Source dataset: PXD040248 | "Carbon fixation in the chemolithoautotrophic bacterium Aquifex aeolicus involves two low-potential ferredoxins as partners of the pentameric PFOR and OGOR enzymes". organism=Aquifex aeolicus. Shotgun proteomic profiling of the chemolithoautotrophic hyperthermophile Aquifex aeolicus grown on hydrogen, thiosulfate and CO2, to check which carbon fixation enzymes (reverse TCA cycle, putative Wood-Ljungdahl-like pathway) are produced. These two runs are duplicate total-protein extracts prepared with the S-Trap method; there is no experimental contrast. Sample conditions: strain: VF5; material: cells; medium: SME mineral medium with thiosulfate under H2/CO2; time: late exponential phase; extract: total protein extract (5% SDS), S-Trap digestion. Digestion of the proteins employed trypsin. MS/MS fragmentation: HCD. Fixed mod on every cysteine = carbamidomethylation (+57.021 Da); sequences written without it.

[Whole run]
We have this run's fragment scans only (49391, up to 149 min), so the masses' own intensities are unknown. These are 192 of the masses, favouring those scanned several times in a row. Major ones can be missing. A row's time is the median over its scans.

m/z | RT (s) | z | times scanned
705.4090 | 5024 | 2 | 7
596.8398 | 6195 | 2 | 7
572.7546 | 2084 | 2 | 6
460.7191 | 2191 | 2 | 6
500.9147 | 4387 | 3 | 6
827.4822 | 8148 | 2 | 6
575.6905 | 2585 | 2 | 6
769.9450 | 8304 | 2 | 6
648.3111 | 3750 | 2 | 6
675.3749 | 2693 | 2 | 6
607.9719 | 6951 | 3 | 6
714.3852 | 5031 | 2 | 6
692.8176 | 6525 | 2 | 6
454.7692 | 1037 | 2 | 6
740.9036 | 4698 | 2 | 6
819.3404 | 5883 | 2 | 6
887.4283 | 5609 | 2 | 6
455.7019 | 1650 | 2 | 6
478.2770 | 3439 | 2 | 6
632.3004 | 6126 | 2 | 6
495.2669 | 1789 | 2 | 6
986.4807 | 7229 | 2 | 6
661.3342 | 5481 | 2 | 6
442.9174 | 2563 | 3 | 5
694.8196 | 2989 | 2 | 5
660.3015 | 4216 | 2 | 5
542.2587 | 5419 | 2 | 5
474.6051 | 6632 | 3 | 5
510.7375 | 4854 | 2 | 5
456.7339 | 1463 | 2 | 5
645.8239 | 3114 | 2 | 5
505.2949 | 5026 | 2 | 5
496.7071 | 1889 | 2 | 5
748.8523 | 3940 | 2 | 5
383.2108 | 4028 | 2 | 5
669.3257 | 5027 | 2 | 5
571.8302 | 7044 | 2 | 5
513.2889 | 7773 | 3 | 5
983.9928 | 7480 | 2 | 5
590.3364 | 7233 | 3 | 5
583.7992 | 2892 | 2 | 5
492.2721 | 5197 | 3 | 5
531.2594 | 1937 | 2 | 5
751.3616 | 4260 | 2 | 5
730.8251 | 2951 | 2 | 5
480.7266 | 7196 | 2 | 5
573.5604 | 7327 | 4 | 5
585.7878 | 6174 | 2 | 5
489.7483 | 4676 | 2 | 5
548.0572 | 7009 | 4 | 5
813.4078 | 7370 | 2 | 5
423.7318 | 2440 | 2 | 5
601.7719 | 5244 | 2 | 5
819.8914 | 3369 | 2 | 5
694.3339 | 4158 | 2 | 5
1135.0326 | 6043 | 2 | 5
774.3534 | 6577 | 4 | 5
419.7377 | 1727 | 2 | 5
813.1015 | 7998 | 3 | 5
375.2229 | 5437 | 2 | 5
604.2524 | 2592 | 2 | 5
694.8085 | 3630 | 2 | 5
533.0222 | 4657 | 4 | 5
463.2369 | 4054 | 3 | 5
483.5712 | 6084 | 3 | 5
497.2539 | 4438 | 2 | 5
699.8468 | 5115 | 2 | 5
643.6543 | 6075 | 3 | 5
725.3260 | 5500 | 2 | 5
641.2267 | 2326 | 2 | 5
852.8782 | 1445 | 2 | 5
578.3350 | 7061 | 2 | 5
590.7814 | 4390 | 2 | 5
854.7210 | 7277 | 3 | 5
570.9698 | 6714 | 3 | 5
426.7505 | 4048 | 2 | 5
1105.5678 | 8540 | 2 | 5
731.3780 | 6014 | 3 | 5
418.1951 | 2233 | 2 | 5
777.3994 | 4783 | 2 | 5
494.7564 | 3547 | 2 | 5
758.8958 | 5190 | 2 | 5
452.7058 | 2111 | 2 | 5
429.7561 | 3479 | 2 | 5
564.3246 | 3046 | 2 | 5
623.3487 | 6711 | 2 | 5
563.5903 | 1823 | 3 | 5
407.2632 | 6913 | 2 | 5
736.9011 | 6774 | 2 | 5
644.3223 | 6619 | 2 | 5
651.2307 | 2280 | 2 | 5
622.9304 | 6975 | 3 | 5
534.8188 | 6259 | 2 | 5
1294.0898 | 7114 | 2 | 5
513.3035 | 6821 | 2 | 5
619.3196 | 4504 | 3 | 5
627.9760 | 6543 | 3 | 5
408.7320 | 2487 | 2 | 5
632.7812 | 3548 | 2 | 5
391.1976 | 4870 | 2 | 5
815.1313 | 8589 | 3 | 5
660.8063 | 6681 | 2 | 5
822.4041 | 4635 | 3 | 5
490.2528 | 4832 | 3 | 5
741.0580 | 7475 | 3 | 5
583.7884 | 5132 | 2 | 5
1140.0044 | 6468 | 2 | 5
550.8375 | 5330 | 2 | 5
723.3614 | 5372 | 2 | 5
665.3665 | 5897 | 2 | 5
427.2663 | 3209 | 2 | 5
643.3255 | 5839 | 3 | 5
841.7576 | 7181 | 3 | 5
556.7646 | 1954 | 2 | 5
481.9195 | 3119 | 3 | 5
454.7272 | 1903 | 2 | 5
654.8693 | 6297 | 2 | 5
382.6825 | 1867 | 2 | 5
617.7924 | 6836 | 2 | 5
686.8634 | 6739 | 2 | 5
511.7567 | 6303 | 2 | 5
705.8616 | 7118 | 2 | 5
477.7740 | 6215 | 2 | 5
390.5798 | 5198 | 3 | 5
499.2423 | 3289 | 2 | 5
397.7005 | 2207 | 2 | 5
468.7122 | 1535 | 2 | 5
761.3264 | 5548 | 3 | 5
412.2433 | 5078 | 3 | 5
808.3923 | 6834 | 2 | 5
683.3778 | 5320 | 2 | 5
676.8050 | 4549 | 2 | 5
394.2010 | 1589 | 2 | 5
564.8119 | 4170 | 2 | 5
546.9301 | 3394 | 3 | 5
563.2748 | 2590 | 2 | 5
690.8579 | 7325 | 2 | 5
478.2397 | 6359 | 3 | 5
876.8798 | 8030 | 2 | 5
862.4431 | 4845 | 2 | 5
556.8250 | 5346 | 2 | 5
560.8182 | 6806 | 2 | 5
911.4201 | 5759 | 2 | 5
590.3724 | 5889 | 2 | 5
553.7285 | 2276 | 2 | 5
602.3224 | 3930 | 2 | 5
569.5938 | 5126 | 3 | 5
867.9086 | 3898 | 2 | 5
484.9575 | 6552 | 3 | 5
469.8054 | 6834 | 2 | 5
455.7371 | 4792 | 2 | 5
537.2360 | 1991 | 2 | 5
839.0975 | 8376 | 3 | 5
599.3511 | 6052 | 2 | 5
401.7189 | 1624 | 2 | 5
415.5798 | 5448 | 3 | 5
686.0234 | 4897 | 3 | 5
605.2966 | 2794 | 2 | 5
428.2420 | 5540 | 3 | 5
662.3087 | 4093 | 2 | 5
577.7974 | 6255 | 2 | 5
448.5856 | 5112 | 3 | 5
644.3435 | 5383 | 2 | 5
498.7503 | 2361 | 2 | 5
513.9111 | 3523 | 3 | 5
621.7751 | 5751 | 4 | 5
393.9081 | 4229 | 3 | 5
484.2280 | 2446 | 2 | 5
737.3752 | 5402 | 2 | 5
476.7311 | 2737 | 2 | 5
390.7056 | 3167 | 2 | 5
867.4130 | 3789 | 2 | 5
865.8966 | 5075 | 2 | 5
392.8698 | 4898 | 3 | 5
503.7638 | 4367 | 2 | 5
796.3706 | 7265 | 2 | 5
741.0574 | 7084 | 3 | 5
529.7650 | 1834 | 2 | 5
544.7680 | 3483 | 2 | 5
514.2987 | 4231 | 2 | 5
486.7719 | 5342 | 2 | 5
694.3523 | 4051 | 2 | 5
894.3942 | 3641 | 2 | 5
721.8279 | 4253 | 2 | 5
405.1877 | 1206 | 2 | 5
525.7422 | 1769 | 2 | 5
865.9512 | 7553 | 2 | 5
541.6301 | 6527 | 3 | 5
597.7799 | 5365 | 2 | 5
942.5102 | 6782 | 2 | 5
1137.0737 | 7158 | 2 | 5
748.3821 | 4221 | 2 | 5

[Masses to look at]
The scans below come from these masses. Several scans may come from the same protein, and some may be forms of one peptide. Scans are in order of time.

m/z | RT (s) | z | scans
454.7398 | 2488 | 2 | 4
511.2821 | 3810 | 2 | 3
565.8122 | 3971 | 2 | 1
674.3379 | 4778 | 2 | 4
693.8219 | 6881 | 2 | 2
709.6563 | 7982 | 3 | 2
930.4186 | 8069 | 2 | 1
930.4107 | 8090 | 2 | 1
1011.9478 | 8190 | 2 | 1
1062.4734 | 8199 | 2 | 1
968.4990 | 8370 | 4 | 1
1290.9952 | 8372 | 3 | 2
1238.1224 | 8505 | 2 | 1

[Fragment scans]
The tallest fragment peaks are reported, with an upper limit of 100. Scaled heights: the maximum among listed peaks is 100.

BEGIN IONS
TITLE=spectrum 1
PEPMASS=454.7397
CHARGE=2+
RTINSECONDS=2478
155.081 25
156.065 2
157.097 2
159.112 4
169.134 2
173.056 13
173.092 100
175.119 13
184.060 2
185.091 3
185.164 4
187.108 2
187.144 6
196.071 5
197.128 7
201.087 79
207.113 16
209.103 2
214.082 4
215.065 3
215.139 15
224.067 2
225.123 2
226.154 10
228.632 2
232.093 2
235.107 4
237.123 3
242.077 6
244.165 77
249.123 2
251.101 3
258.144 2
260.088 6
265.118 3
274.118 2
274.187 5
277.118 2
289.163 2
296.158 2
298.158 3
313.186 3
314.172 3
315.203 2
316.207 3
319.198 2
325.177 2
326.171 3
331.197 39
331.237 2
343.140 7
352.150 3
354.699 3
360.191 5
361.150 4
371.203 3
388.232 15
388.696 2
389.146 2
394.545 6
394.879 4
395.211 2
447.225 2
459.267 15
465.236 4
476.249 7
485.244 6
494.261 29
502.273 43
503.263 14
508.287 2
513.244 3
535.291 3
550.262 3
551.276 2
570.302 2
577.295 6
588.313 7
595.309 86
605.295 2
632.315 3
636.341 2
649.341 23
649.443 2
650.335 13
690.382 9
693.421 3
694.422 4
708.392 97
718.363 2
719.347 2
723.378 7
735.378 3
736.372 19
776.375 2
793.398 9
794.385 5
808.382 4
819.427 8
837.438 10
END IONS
Peak annotations:
ion	m/z
int(SP-CO)	157.10
a2	173.09
int(SP)	185.09
int(IT-CO)	187.14
int(IT-H2O)	197.13
b2	201.09
int(IT)	215.14
y2-H2O	226.15
int(TY-CO)	237.12
y2	244.17
int(YS)	251.10
int(TY)	265.12
b3-H2O	296.16
y5²⁺	298.16
y3-H2O	313.19
b3	314.17
y3	331.20
int(TYS)	352.15
y6²⁺	354.70
int(ITYS)	465.24
y4-H2O	476.25
y4	494.26
y5-H2O	577.30
y5	595.31
y6-H2O	690.38
y6	708.39
y7-H2O	819.43
y7	837.44
Assignment: AEITYSPK (99%)
From: Heterodisulfide reductase subunit A (hdrA, O66715)

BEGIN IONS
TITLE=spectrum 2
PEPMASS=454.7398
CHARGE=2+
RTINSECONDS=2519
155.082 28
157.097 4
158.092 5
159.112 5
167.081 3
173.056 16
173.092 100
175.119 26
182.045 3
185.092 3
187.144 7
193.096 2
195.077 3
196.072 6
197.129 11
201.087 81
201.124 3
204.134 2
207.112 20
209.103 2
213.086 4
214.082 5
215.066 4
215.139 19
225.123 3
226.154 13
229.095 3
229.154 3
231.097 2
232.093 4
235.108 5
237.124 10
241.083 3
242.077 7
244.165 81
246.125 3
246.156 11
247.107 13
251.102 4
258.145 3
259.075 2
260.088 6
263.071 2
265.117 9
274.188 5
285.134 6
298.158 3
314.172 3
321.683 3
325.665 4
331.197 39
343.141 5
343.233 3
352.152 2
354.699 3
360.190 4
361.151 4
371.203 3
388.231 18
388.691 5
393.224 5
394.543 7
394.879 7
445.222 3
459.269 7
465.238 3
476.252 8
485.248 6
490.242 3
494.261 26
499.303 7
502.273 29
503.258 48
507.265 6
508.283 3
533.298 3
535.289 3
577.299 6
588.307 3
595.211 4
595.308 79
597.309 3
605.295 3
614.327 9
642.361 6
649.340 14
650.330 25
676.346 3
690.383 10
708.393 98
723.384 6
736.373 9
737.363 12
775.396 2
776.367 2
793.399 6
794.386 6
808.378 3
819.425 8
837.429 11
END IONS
The same precursor as scan 1. Recurring here: scan 1's y2, y3, y4, y5, y5²⁺, y6, y6²⁺ and y7.
Peak annotations:
ion	m/z
int(SP-CO)	157.10
int(SP-H2O)	167.08
a2	173.09
int(SP)	185.09
int(IT-CO)	187.14
int(IT-H2O)	197.13
b2	201.09
int(IT)	215.14
y2-H2O	226.15
int(TY-CO)	237.12
y2	244.17
int(TY-H2O)	247.11
int(YS)	251.10
int(TY)	265.12
y5²⁺	298.16
b3	314.17
y3	331.20
int(TYS)	352.15
y6²⁺	354.70
y4-H2O	476.25
y4	494.26
y5-H2O	577.30
y5	595.31
y6-H2O	690.38
y6	708.39
y7-H2O	819.43
y7	837.43
Assignment: AEITYSPK (99%)
From: Heterodisulfide reductase subunit A (hdrA, O66715)

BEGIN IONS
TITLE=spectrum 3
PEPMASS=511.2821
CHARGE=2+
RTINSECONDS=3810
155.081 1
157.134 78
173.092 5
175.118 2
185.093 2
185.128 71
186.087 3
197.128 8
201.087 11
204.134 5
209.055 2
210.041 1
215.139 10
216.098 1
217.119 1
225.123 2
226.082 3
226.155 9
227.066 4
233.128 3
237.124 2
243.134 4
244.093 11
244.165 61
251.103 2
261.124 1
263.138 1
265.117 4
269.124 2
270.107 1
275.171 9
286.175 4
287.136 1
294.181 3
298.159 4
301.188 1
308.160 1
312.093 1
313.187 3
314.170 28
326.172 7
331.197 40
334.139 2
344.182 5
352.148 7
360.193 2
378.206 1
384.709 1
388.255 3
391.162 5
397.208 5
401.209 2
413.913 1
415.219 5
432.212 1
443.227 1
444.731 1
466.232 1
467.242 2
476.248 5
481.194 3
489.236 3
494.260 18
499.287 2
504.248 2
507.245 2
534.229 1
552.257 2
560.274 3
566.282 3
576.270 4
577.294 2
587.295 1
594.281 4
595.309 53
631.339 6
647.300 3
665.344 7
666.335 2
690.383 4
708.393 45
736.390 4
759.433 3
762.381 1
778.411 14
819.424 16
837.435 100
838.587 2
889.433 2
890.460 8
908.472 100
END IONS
Against scan 2, this peptide measures about 113.08 Da heavier. Shared peaks include scan 2's y2, y3, y4, y5, y5²⁺, y6 and y7. Shifted by that mass: scan 2's b2 to 314.17 (b3 here).
Peak annotations:
ion	m/z
a2	157.13
int(AE-CO)	173.09
int(SP)	185.09
b2	185.13
int(IT-H2O)	197.13
int(AE)	201.09
int(IT)	215.14
int(EI-H2O)	225.12
y2-H2O	226.16
int(TY-CO)	237.12
int(EI)	243.13
y2	244.17
int(YS)	251.10
int(TY)	265.12
a3	286.18
y5²⁺	298.16
y3-H2O	313.19
b3	314.17
int(EIT-H2O)	326.17
y3	331.20
int(TYS-H2O)	334.14
int(EIT)	344.18
int(TYS)	352.15
int(AEIT)	415.22
y4-H2O	476.25
y4	494.26
int(EITY)	507.25
y5-H2O	577.29
y5	595.31
y6-H2O	690.38
y6	708.39
y7-H2O	819.42
y7	837.44
y8-H2O	890.46
y8	908.47
Assignment: IAEITYSPK (99%)
From: Heterodisulfide reductase subunit A (hdrA, O66715)
Likely co-fragmented peptide: DQFDQIAGK [z=2] - y2 204.13, b2 244.09, y3 275.17, y4 388.26, b3 391.16, y6 631.34, y7 778.41

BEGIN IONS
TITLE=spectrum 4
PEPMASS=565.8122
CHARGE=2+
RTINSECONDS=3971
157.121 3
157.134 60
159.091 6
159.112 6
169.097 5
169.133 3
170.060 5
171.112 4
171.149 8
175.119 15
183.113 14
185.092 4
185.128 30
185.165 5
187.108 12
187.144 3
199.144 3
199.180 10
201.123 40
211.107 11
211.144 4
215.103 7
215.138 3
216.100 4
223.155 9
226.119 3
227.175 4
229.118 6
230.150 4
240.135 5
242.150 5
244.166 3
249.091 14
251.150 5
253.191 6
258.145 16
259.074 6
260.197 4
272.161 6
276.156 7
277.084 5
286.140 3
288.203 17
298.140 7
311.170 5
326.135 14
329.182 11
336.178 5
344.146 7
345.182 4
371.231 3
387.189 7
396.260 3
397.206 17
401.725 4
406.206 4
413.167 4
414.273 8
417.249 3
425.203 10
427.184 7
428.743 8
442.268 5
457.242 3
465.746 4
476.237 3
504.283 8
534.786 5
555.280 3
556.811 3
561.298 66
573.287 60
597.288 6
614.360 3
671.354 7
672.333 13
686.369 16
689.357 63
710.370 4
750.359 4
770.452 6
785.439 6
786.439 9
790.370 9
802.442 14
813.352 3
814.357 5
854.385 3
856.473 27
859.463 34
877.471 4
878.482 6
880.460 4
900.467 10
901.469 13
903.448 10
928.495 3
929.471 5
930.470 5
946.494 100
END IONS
Peak annotations:
ion	m/z
a2	157.13
int(GL)	171.11
y1	175.12
int(LS-H2O)	183.11
b2	185.13
int(LS)	201.12
int(LSG-H2O)	240.14
int(LQ)	242.15
a3	244.17
int(LSG)	258.15
b3	272.16
y2	288.20
b4-H2O	311.17
b4	329.18
y6-H2O²⁺	336.18
y6²⁺	345.18
int(LSGL)	371.23
int(GSEI)	387.19
y7²⁺	401.73
a5	414.27
y3	417.25
b5	442.27
parent-H2O²⁺	556.81
y5	561.30
y6-NH3	672.33
y6	689.36
y7	802.44
y8	859.46
y9-NH3	929.47
y9-NH3 isotope	930.47
y9	946.49
Assignment: ALSGLQGSEIR (99%)
From: Heterodisulfide reductase subunit A (hdrA, O66715)

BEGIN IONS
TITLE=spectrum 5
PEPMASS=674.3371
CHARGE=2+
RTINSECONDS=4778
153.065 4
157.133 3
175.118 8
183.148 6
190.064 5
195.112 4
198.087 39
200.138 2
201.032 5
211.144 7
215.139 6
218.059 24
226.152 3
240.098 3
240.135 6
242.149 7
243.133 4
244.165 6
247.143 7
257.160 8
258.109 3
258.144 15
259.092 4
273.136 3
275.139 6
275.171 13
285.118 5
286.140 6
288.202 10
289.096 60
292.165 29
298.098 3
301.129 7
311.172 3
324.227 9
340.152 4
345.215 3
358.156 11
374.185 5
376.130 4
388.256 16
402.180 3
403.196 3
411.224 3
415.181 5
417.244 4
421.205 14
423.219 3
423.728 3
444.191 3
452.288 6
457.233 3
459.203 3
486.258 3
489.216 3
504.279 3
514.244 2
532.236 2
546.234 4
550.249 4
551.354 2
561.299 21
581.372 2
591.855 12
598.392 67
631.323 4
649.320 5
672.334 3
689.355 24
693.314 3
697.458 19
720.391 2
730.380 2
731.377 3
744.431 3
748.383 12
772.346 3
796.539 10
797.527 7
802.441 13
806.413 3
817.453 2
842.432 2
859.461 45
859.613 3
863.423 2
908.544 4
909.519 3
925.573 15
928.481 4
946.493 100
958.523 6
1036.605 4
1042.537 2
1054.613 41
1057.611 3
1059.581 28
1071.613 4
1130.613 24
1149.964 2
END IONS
Relative to scan 4, the neutral mass is about 217.05 Da heavier. Shared peaks include that scan's y1, y2, y3, y5, y6, y7, y8 and y9. Moved by the same mass: scan 4's b2 to 402.18 (b4 here), b3 to 489.22 (b5 here), b4 to 546.23 (b6 here).
Peak annotations:
ion	m/z
y1	175.12
a2	190.06
int(EI-CO)	215.14
b2	218.06
int(LSG-H2O)	240.14
int(LQ)	242.15
int(EI)	243.13
int(LSG)	258.14
y2	288.20
b3	289.10
a4	374.19
b4	402.18
y3	417.24
b5	489.22
y4	504.28
b6	546.23
y5	561.30
y6-NH3	672.33
y6	689.36
y7	802.44
y8-NH3	842.43
y8	859.46
y9-H2O	928.48
y9	946.49
y10	1059.58
y11	1130.61
Assignment: GCALSGLQGSEIR (99%)
From: Heterodisulfide reductase subunit A (hdrA, O66715)

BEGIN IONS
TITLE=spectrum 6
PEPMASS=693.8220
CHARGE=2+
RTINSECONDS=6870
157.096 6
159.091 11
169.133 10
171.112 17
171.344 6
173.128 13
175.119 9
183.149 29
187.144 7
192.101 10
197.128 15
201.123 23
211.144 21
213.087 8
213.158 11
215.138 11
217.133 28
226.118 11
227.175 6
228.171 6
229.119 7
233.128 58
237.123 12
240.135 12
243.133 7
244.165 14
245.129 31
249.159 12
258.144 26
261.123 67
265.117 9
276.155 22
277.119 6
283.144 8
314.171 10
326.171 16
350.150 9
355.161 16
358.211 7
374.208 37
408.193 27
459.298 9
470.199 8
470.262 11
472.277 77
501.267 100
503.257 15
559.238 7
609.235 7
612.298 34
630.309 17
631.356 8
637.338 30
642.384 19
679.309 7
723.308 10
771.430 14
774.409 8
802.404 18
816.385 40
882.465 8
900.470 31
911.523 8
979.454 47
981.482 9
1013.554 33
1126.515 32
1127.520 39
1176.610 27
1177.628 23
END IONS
Peak annotations:
ion	m/z
Imm-W	159.09
a2	233.13
y2-H2O	258.14
b2	261.12
y2	276.16
int(EPQ)	355.16
b3	408.19
y4	501.27
y9²⁺	612.30
y5	630.31
y6	816.39
y7	979.45
y8	1126.52
y8 isotope	1127.52
Assignment: YPFYWEPQEK (99%)
From: Heterodisulfide reductase subunit A (hdrA, O66715)

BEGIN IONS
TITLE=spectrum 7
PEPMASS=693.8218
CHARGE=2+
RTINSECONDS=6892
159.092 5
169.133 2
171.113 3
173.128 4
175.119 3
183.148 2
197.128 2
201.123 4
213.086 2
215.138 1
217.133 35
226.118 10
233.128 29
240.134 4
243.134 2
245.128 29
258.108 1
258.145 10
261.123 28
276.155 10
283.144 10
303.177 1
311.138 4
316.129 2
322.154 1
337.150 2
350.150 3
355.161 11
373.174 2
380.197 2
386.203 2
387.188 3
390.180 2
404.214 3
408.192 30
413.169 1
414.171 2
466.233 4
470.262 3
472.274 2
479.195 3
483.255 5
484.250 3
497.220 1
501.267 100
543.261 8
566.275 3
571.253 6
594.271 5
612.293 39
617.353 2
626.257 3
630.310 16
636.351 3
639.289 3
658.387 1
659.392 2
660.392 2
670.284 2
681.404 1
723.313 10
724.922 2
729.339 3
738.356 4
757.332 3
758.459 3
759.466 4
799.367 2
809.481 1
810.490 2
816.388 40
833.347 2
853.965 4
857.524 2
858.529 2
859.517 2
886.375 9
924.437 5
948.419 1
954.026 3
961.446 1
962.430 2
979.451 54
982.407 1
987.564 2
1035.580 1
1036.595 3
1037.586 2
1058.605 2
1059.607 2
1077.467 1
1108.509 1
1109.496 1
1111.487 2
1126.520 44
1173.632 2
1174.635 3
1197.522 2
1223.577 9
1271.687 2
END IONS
The same precursor as scan 6 and at about the same time. Recurring here: scan 6's b3, y2, y4, y5, y6, y7, y8 and y9²⁺.
Peak annotations:
ion	m/z
Imm-W	159.09
int(PF-CO)	217.13
int(PQ)	226.12
a2	233.13
int(PF)	245.13
int(QE)	258.11
y2-H2O	258.15
b2	261.12
y2	276.16
int(FY-CO)	283.14
int(FY)	311.14
int(WE)	316.13
int(YW-CO)	322.15
int(EPQ-H2O)	337.15
int(YW)	350.15
int(EPQ)	355.16
a3	380.20
y3-H2O	386.20
y3-NH3	387.19
b3-H2O	390.18
y3	404.21
b3	408.19
int(YWE)	479.20
y4-H2O	483.26
int(FYW)	497.22
y4	501.27
a4	543.26
b4	571.25
int(PFYW)	594.27
y9²⁺	612.29
int(FYWE)	626.26
y5	630.31
int(PFYWE)	723.31
a5	729.34
b5	757.33
y6-NH3	799.37
y6	816.39
b6	886.38
y7-H2O	961.45
y7-NH3	962.43
y7	979.45
y8-H2O	1108.51
y8-NH3	1109.50
b8	1111.49
y8	1126.52
y9	1223.58
Assignment: YPFYWEPQEK (99%)
From: Heterodisulfide reductase subunit A (hdrA, O66715)

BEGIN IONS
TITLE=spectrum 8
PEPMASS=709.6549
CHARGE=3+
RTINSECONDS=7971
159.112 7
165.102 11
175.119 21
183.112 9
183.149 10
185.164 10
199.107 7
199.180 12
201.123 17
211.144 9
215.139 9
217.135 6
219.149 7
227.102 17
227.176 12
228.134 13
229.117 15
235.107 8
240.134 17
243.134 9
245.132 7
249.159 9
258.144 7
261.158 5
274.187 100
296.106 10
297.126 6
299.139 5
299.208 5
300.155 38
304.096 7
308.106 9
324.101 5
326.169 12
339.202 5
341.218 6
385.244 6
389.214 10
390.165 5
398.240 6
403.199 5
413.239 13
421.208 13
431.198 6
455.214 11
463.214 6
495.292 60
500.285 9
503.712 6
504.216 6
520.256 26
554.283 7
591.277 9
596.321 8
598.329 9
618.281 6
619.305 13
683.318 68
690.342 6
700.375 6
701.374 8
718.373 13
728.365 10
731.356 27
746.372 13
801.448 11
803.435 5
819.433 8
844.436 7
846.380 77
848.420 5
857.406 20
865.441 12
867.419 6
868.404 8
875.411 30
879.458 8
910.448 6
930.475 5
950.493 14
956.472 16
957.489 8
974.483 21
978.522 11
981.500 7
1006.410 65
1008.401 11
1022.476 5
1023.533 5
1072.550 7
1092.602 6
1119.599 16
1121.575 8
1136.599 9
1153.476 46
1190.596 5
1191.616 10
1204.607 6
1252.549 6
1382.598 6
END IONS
Peak annotations:
ion	m/z
y1	175.12
int(PE-CO)	199.11
int(EV-CO)	201.12
int(PE)	227.10
int(EV)	229.12
b2-H2O	240.13
b2	258.14
y2	274.19
int(CY-CO)	296.11
int(FC)	308.11
int(CY)	324.10
int(PEV)	326.17
y3	389.21
int(YPE)	390.17
b3-H2O	403.20
b3	421.21
int(PEVE)	455.21
y7²⁺	503.71
y7²⁺ isotope	504.22
y4	520.26
int(PEVEV)	554.28
y5	683.32
a6	718.37
b6-H2O	728.37
b6	746.37
y6	846.38
b7-H2O	857.41
b7	875.41
b8-H2O	956.47
b8	974.48
y7	1006.41
y8	1153.48
y9	1252.55
Assignment: EKYPEVEVFCYYMDVR (99%)
From: Heterodisulfide reductase subunit A (hdrA, O66715)

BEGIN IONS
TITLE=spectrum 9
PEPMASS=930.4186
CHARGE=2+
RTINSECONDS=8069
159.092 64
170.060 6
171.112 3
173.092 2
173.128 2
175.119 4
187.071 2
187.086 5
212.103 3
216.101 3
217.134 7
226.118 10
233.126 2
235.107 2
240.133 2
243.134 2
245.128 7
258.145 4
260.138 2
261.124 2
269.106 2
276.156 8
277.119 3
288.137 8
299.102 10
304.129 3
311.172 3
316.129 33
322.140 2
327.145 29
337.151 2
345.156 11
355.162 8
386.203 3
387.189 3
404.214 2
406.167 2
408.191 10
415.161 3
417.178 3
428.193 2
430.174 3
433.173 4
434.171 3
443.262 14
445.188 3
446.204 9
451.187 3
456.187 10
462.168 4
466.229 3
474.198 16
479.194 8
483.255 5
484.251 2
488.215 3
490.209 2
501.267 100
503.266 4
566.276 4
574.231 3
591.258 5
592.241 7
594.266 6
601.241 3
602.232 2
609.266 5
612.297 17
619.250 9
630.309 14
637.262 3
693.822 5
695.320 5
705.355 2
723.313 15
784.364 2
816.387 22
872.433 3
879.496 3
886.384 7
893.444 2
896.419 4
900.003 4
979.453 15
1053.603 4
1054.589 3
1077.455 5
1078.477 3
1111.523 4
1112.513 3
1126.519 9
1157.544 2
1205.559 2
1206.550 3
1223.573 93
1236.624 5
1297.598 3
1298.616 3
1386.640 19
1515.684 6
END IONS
Compared with scan 6, the neutral mass is about 473.19 Da heavier. Shared peaks include scan 6's y2, y4, y5, y6, y7, y8 and y9²⁺.
Peak annotations:
ion	m/z
Imm-W	159.09
int(PF-CO)	217.13
int(PQ)	226.12
int(PF)	245.13
y2-H2O	258.15
int(TW-CO)	260.14
int(YP)	261.12
y2	276.16
int(TW)	288.14
int(WE)	316.13
b3-H2O	327.15
int(EPQ-H2O)	337.15
b3	345.16
int(EPQ)	355.16
y3-H2O	386.20
y3-NH3	387.19
y3	404.21
int(YPF)	408.19
int(TWE)	417.18
a4	446.20
b4-H2O	456.19
b4	474.20
int(WEY)	479.19
y4-H2O	483.26
y4	501.27
a5	609.27
y9²⁺	612.30
b5-H2O	619.25
y5	630.31
b5	637.26
y10²⁺	693.82
int(PFYWE)	723.31
y6	816.39
y7	979.45
y8	1126.52
y9-H2O	1205.56
y9-NH3	1206.55
y9	1223.57
y10	1386.64
y11	1515.68
Assignment: GTWEYPFYWEPQEK (99%)
From: Heterodisulfide reductase subunit A (hdrA, O66715)

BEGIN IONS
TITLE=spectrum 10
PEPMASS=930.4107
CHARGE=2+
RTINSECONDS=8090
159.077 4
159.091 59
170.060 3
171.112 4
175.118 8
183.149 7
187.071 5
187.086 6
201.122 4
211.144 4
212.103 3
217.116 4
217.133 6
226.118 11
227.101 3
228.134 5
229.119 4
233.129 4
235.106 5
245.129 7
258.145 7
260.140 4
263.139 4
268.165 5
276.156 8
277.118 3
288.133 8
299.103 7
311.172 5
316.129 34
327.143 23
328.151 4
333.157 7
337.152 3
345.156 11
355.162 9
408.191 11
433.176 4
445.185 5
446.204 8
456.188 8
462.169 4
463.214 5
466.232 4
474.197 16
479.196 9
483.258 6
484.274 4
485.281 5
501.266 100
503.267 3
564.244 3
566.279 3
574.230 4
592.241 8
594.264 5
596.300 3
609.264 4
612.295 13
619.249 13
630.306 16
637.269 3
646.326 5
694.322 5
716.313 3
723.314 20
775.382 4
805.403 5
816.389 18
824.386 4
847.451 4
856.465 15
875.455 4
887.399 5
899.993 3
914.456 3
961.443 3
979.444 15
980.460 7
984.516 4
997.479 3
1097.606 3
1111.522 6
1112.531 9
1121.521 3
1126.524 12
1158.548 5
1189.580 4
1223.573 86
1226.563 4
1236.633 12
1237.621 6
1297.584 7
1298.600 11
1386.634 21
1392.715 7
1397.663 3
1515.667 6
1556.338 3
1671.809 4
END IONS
The same precursor as scan 9 and at about the same time. Recurring here: scan 9's y5, y6, y7, y8, y9, y9²⁺, y10 and y11.
Peak annotations:
ion	m/z
b2	159.08
Imm-W	159.09
int(PF-CO)	217.13
int(PQ)	226.12
int(EP)	227.10
int(PF)	245.13
y2-H2O	258.15
int(TW-CO)	260.14
y2	276.16
int(TW)	288.13
int(WE)	316.13
b3-H2O	327.14
int(EPQ-H2O)	337.15
b3	345.16
int(EPQ)	355.16
int(YPF)	408.19
a4	446.20
b4-H2O	456.19
b4	474.20
int(WEY)	479.20
y4-H2O	483.26
y4	501.27
a5	609.26
y9²⁺	612.30
b5-H2O	619.25
y5	630.31
b5	637.27
b6-H2O	716.31
int(PFYWE)	723.31
y6	816.39
y7-H2O	961.44
y7	979.44
y8	1126.52
y9	1223.57
y10	1386.63
y11	1515.67
Assignment: GTWEYPFYWEPQEK (90%)
From: Heterodisulfide reductase subunit A (hdrA, O66715)

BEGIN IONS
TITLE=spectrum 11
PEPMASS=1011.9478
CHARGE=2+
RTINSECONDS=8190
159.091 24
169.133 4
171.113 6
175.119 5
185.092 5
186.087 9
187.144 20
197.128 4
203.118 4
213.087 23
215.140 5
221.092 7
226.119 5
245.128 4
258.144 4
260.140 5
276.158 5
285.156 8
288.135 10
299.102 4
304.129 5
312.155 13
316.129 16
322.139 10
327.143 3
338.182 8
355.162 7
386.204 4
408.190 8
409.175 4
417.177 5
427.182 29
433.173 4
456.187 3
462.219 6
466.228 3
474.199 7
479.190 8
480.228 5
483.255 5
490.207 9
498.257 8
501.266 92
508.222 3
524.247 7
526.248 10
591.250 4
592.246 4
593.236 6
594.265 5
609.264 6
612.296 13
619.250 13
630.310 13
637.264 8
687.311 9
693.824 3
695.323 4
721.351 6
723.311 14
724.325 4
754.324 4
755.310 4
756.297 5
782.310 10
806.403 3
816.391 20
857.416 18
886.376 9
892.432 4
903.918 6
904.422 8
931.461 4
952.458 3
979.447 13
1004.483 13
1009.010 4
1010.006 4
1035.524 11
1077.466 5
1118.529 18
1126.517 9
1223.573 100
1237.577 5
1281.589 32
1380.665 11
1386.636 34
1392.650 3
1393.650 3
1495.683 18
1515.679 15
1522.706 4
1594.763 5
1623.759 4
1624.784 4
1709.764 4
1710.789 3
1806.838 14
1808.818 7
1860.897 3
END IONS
Relative to scan 9, the neutral mass is about 163.06 Da heavier. Recurring here: that scan's y6, y7, y8, y9, y9²⁺, y10, y10²⁺ and y11. Moved by the same mass: that scan's b3 to 508.22 (b4 here), b4 to 637.26 (b5 here).
Peak annotations:
ion	m/z
Imm-W	159.09
b2	221.09
int(PQ)	226.12
int(PF)	245.13
y2-H2O	258.14
int(TW-CO)	260.14
y2	276.16
int(TW)	288.14
b3-H2O	304.13
int(WE)	316.13
b3	322.14
int(EPQ)	355.16
y3-H2O	386.20
int(YPF)	408.19
int(TWE)	417.18
int(GTWE)	474.20
int(WEY)	479.19
a4	480.23
y4-H2O	483.26
b4-H2O	490.21
y4	501.27
b4	508.22
a5	609.26
y9²⁺	612.30
b5-H2O	619.25
y5	630.31
b5	637.26
y10²⁺	693.82
int(PFYWE)	723.31
b6-H2O	782.31
y6	816.39
y7	979.45
y8	1126.52
y9	1223.57
y10	1386.64
y11	1515.68
Assignment: YGTWEYPFYWEPQEK (99%)
From: Heterodisulfide reductase subunit A (hdrA, O66715)

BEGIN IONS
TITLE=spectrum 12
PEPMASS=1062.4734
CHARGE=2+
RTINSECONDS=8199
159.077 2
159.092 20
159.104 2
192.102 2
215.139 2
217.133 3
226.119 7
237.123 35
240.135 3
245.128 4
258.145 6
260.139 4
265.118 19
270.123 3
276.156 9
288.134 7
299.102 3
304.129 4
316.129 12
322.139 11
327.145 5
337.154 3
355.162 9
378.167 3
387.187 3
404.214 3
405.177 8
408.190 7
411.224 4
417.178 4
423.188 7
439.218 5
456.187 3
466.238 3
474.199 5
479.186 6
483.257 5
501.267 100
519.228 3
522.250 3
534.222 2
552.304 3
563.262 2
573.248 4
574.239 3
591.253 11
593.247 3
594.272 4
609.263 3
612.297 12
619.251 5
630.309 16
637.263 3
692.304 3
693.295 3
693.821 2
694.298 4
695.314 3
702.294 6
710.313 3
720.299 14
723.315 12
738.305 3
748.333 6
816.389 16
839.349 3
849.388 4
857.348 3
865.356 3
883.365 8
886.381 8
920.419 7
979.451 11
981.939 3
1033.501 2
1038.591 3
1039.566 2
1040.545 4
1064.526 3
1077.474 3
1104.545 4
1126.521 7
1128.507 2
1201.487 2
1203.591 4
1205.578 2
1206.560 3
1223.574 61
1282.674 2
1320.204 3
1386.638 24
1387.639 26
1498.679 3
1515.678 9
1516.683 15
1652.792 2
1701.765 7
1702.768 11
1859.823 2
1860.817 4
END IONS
Relative to scan 11, this peptide measures about 101.05 Da heavier. Shared peaks include that scan's y6, y7, y8, y9, y9²⁺, y10, y10²⁺ and y11. Shifted by that mass: scan 11's b2 to 322.14 (b3 here), b3 to 423.19 (b4 here), b4 to 609.26 (b5 here), b5 to 738.31 (b6 here).
Peak annotations:
ion	m/z
int(GT)	159.08
Imm-W	159.09
int(PF-CO)	217.13
int(PQ)	226.12
a2	237.12
int(PF)	245.13
y2-H2O	258.15
int(TW-CO)	260.14
b2	265.12
int(TW-H2O)	270.12
y2	276.16
int(TW)	288.13
b3-H2O	304.13
int(WE)	316.13
b3	322.14
int(EPQ)	355.16
y3-NH3	387.19
y3	404.21
b4-H2O	405.18
int(YPF)	408.19
int(TWE)	417.18
b4	423.19
int(GTWE)	474.20
y4-H2O	483.26
y4	501.27
b5-H2O	591.25
int(PFYW)	594.27
b5	609.26
y9²⁺	612.30
y5	630.31
y10²⁺	693.82
a6	710.31
b6-H2O	720.30
int(PFYWE)	723.32
b6	738.31
y6	816.39
b7-H2O	883.37
y7	979.45
y8	1126.52
y9	1223.57
y10	1386.64
y10 isotope	1387.64
y11	1515.68
y11 isotope	1516.68
y12	1701.77
y12 isotope	1702.77
y14	1859.82
y14 isotope	1860.82
Assignment: TYGTWEYPFYWEPQEK (99%)
From: Heterodisulfide reductase subunit A (hdrA, O66715)

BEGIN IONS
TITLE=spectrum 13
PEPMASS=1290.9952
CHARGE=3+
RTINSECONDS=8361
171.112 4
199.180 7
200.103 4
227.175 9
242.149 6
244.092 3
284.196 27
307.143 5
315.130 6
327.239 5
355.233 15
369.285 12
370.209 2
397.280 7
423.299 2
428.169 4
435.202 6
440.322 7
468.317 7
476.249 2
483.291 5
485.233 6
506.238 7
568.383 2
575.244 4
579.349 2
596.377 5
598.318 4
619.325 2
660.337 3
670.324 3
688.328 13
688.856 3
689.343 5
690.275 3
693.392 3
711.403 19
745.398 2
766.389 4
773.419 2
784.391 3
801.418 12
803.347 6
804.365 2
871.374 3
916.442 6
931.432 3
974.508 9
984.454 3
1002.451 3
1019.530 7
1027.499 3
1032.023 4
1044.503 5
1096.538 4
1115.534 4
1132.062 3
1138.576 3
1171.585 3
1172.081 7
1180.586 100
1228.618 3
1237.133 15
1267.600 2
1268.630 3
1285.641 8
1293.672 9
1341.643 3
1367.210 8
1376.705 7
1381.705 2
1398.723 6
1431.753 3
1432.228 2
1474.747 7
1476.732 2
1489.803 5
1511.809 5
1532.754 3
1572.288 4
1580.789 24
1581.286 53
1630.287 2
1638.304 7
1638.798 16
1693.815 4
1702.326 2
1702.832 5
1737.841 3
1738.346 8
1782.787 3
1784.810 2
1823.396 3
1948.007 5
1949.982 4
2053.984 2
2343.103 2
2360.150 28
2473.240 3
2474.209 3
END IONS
Peak annotations:
ion	m/z
int(LG)	171.11
a2	199.18
int(AQ)	200.10
b2	227.18
int(GLA)	242.15
int(QD)	244.09
b3	284.20
y2	307.14
int(AQD)	315.13
int(LGLA)	355.23
a4	369.29
int(GLAQ)	370.21
b4	397.28
y4	435.20
a5	440.32
b5	468.32
int(SQFL)	476.25
y5	506.24
a6	568.38
int(PDSQF)	575.24
b6-NH3	579.35
b6	596.38
y6	619.33
int(PDSQFL)	688.33
y13²⁺	688.86
b7-H2O	693.39
b7	711.40
y14²⁺	745.40
y7	766.39
y19²⁺	974.51
y10	1019.53
y20²⁺	1032.02
y21²⁺	1096.54
y22²⁺	1132.06
b11	1138.58
y23-H2O²⁺	1171.59
y23-NH3²⁺	1172.08
y23²⁺	1180.59
y24-NH3²⁺	1228.62
y24²⁺	1237.13
b12-NH3	1268.63
b12	1285.64
y25²⁺	1293.67
y26²⁺	1367.21
y13	1376.71
b13-NH3	1381.71
b13	1398.72
y28²⁺	1474.75
y14	1489.80
b14	1511.81
y30-NH3²⁺	1572.29
y30²⁺	1580.79
y30²⁺ isotope	1581.29
y31²⁺	1638.30
y31²⁺ isotope	1638.80
y32-NH3²⁺	1693.82
y32²⁺	1702.33
y32²⁺ isotope	1702.83
y33²⁺	1737.84
y33²⁺ isotope	1738.35
y19	1948.01
y23	2360.15
y24	2473.24
Assignment: ILGLAQDPDSQFLIPAEDSGSNIISNRPGVFIAGACK (99%)
From: Heterodisulfide reductase subunit A (hdrA, O66715)

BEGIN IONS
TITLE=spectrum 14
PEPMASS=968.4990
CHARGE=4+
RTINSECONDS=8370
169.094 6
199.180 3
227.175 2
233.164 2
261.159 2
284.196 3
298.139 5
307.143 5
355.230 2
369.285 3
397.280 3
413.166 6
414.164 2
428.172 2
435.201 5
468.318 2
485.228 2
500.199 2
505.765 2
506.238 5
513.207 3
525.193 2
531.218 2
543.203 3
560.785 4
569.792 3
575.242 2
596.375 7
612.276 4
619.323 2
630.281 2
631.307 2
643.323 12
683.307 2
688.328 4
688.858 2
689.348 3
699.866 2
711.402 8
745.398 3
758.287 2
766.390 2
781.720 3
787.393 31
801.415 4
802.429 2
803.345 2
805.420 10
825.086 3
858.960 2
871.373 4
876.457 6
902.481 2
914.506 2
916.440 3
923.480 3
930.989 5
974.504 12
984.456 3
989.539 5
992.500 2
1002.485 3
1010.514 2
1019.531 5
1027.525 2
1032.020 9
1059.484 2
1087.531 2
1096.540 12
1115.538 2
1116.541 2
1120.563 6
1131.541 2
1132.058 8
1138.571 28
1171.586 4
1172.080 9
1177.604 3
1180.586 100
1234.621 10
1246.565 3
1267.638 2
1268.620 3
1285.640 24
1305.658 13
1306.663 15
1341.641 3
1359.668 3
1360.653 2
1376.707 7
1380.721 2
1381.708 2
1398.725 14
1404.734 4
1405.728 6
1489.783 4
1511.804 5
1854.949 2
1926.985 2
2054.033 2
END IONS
Same neutral mass as scan 13, at another charge and at about the same time. Shared peaks include that scan's y13²⁺, y14, y14²⁺, y19²⁺, y20²⁺, y21²⁺, y22²⁺ and y23²⁺.
Peak annotations:
ion	m/z
a2	199.18
b2	227.18
int(FL-CO)	233.16
int(FL)	261.16
b3	284.20
int(PAE)	298.14
y2	307.14
int(LGLA)	355.23
a4	369.29
b4	397.28
int(PAED)	413.17
y4	435.20
b5	468.32
int(PAEDS)	500.20
y5	506.24
int(PDSQF)	575.24
b6	596.38
y6	619.32
int(PDSQFL)	688.33
y13²⁺	688.86
b7	711.40
y14²⁺	745.40
y7	766.39
y23³⁺	787.39
y24³⁺	825.09
y16²⁺	858.96
y17²⁺	902.48
b9	923.48
y18²⁺	930.99
y19²⁺	974.50
b10-H2O	992.50
b10	1010.51
y10	1019.53
y20²⁺	1032.02
y21-H2O²⁺	1087.53
y21²⁺	1096.54
b11-H2O	1120.56
y22²⁺	1132.06
b11	1138.57
y23-H2O²⁺	1171.59
y23-NH3²⁺	1172.08
y23²⁺	1180.59
b12-H2O	1267.64
b12-NH3	1268.62
b12	1285.64
y13	1376.71
b13-H2O	1380.72
b13-NH3	1381.71
b13	1398.73
y14	1489.78
b14	1511.80
Assignment: ILGLAQDPDSQFLIPAEDSGSNIISNRPGVFIAGACK (99%)
From: Heterodisulfide reductase subunit A (hdrA, O66715)

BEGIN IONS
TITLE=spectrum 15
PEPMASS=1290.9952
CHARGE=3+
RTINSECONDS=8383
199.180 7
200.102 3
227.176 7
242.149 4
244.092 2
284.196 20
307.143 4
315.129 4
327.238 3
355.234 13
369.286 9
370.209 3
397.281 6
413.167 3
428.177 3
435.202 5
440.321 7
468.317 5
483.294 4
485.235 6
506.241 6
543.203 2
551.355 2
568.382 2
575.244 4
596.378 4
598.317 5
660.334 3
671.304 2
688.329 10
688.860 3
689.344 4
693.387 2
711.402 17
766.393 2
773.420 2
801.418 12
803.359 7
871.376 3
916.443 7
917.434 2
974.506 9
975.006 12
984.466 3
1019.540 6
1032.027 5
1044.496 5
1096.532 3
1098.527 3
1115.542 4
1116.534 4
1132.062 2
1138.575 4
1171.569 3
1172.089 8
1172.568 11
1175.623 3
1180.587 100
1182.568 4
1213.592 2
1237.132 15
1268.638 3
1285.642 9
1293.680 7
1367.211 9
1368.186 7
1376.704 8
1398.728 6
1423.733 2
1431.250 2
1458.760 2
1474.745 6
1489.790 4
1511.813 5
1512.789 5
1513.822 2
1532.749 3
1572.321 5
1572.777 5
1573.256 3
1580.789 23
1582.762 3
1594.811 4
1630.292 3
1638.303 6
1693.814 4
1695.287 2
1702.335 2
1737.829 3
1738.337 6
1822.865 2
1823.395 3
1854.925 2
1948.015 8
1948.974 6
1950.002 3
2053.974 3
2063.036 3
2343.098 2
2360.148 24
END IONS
Same precursor as scan 13 and at about the same time. The peaks in common include that scan's y24²⁺, y25²⁺, y26²⁺, y28²⁺, y30²⁺, y31²⁺, y32²⁺ and y33²⁺.
Peak annotations:
ion	m/z
a2	199.18
int(AQ)	200.10
b2	227.18
int(GLA)	242.15
int(QD)	244.09
b3	284.20
y2	307.14
int(AQD)	315.13
int(LGLA)	355.23
a4	369.29
int(GLAQ)	370.21
b4	397.28
int(PAED)	413.17
int(PDSQ)	428.18
y4	435.20
a5	440.32
b5	468.32
y5	506.24
a6	568.38
int(PDSQF)	575.24
b6	596.38
int(PDSQFL)	688.33
y13²⁺	688.86
b7-H2O	693.39
b7	711.40
y7	766.39
y19²⁺	974.51
y19²⁺ isotope	975.01
y10	1019.54
y20²⁺	1032.03
y21²⁺	1096.53
y22²⁺	1132.06
b11	1138.58
y23-H2O²⁺	1171.57
y23-NH3²⁺	1172.09
y11	1175.62
y23²⁺	1180.59
y24²⁺	1237.13
b12	1285.64
y25²⁺	1293.68
y26²⁺	1367.21
y13	1376.70
b13	1398.73
y27²⁺	1431.25
y28²⁺	1474.75
y14	1489.79
b14	1511.81
y30²⁺	1580.79
y31²⁺	1638.30
y32-NH3²⁺	1693.81
y32²⁺	1702.34
y33²⁺	1737.83
y33²⁺ isotope	1738.34
y19	1948.02
y20	2063.04
y23	2360.15
Assignment: ILGLAQDPDSQFLIPAEDSGSNIISNRPGVFIAGACK (99%)
From: Heterodisulfide reductase subunit A (hdrA, O66715)

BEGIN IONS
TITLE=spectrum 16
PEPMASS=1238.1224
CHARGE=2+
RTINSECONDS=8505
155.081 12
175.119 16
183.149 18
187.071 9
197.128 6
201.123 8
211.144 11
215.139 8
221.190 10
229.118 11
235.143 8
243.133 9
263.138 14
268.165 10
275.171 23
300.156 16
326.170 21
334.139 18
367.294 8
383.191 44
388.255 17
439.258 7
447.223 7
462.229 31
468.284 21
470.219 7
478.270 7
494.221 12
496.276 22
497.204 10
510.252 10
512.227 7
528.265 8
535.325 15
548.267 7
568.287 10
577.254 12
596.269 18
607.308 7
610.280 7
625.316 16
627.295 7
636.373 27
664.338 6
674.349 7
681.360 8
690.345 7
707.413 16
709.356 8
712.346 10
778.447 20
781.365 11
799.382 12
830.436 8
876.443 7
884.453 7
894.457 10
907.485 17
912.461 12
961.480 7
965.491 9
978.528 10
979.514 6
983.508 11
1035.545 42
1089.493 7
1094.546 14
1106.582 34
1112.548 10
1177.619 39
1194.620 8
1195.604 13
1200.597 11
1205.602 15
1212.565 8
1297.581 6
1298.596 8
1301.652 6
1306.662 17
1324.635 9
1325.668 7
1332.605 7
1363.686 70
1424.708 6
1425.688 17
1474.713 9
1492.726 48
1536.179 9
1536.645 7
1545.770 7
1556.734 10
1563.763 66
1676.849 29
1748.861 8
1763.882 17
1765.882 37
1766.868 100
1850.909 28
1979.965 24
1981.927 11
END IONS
Peak annotations:
ion	m/z
b2	155.08
int(PI-CO)	183.15
int(EG)	187.07
y2-NH3	201.12
int(PI)	211.14
int(IE-CO)	215.14
int(ID)	229.12
int(IE)	243.13
b3	268.17
y3	275.17
int(PID)	326.17
b4	383.19
y4	388.26
int(PIDI)	439.26
a5	468.28
b5-H2O	478.27
b5	496.28
y5	535.33
b6-H2O	607.31
b6	625.32
y6	636.37
y7	707.41
b7	712.35
y8	778.45
b8-H2O	781.37
b8	799.38
b9-H2O	894.46
y9	907.49
b9	912.46
b10-H2O	965.49
y10	978.53
b10	983.51
y11	1035.55
b11-H2O	1094.55
y12	1106.58
b11	1112.55
y13	1177.62
y25-H2O²⁺	1200.60
b13	1298.60
y14	1306.66
y15	1363.69
y16-H2O	1474.71
y16	1492.73
y17	1563.76
y18	1676.85
y19	1763.88
y20	1850.91
y21	1979.97
Assignment: GPIDIESSLAEGEAAGAEAATFLGAK (90%)
From: Heterodisulfide reductase subunit A (hdrA, O66715)

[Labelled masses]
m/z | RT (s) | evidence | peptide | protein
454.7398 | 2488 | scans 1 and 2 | AEITYSPK | hdrA
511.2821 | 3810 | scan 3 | IAEITYSPK | hdrA
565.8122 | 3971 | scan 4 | ALSGLQGSEIR | hdrA
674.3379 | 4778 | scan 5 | GCALSGLQGSEIR | hdrA
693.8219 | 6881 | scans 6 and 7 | YPFYWEPQEK | hdrA
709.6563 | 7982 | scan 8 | EKYPEVEVFCYYMDVR | hdrA
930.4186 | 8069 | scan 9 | GTWEYPFYWEPQEK | hdrA
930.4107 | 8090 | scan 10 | GTWEYPFYWEPQEK | hdrA
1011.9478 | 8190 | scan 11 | YGTWEYPFYWEPQEK | hdrA
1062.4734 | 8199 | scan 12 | TYGTWEYPFYWEPQEK | hdrA
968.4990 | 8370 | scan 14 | ILGLAQDPDSQFLIPAEDSGSNIISNRPGVFIAGACK | hdrA
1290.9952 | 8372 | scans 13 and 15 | ILGLAQDPDSQFLIPAEDSGSNIISNRPGVFIAGACK | hdrA
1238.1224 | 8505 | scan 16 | GPIDIESSLAEGEAAGAEAATFLGAK | hdrA

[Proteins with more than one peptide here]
- Scans 1, 2, 3, 4, 5, 6, 7, 8, 9, 10, 11, 12, 13, 14, 15 and 16: 11 peptides of Heterodisulfide reductase subunit A (hdrA, O66715). These scans cover residues 183-227, 237-245 and 287-349 of its 352 residues.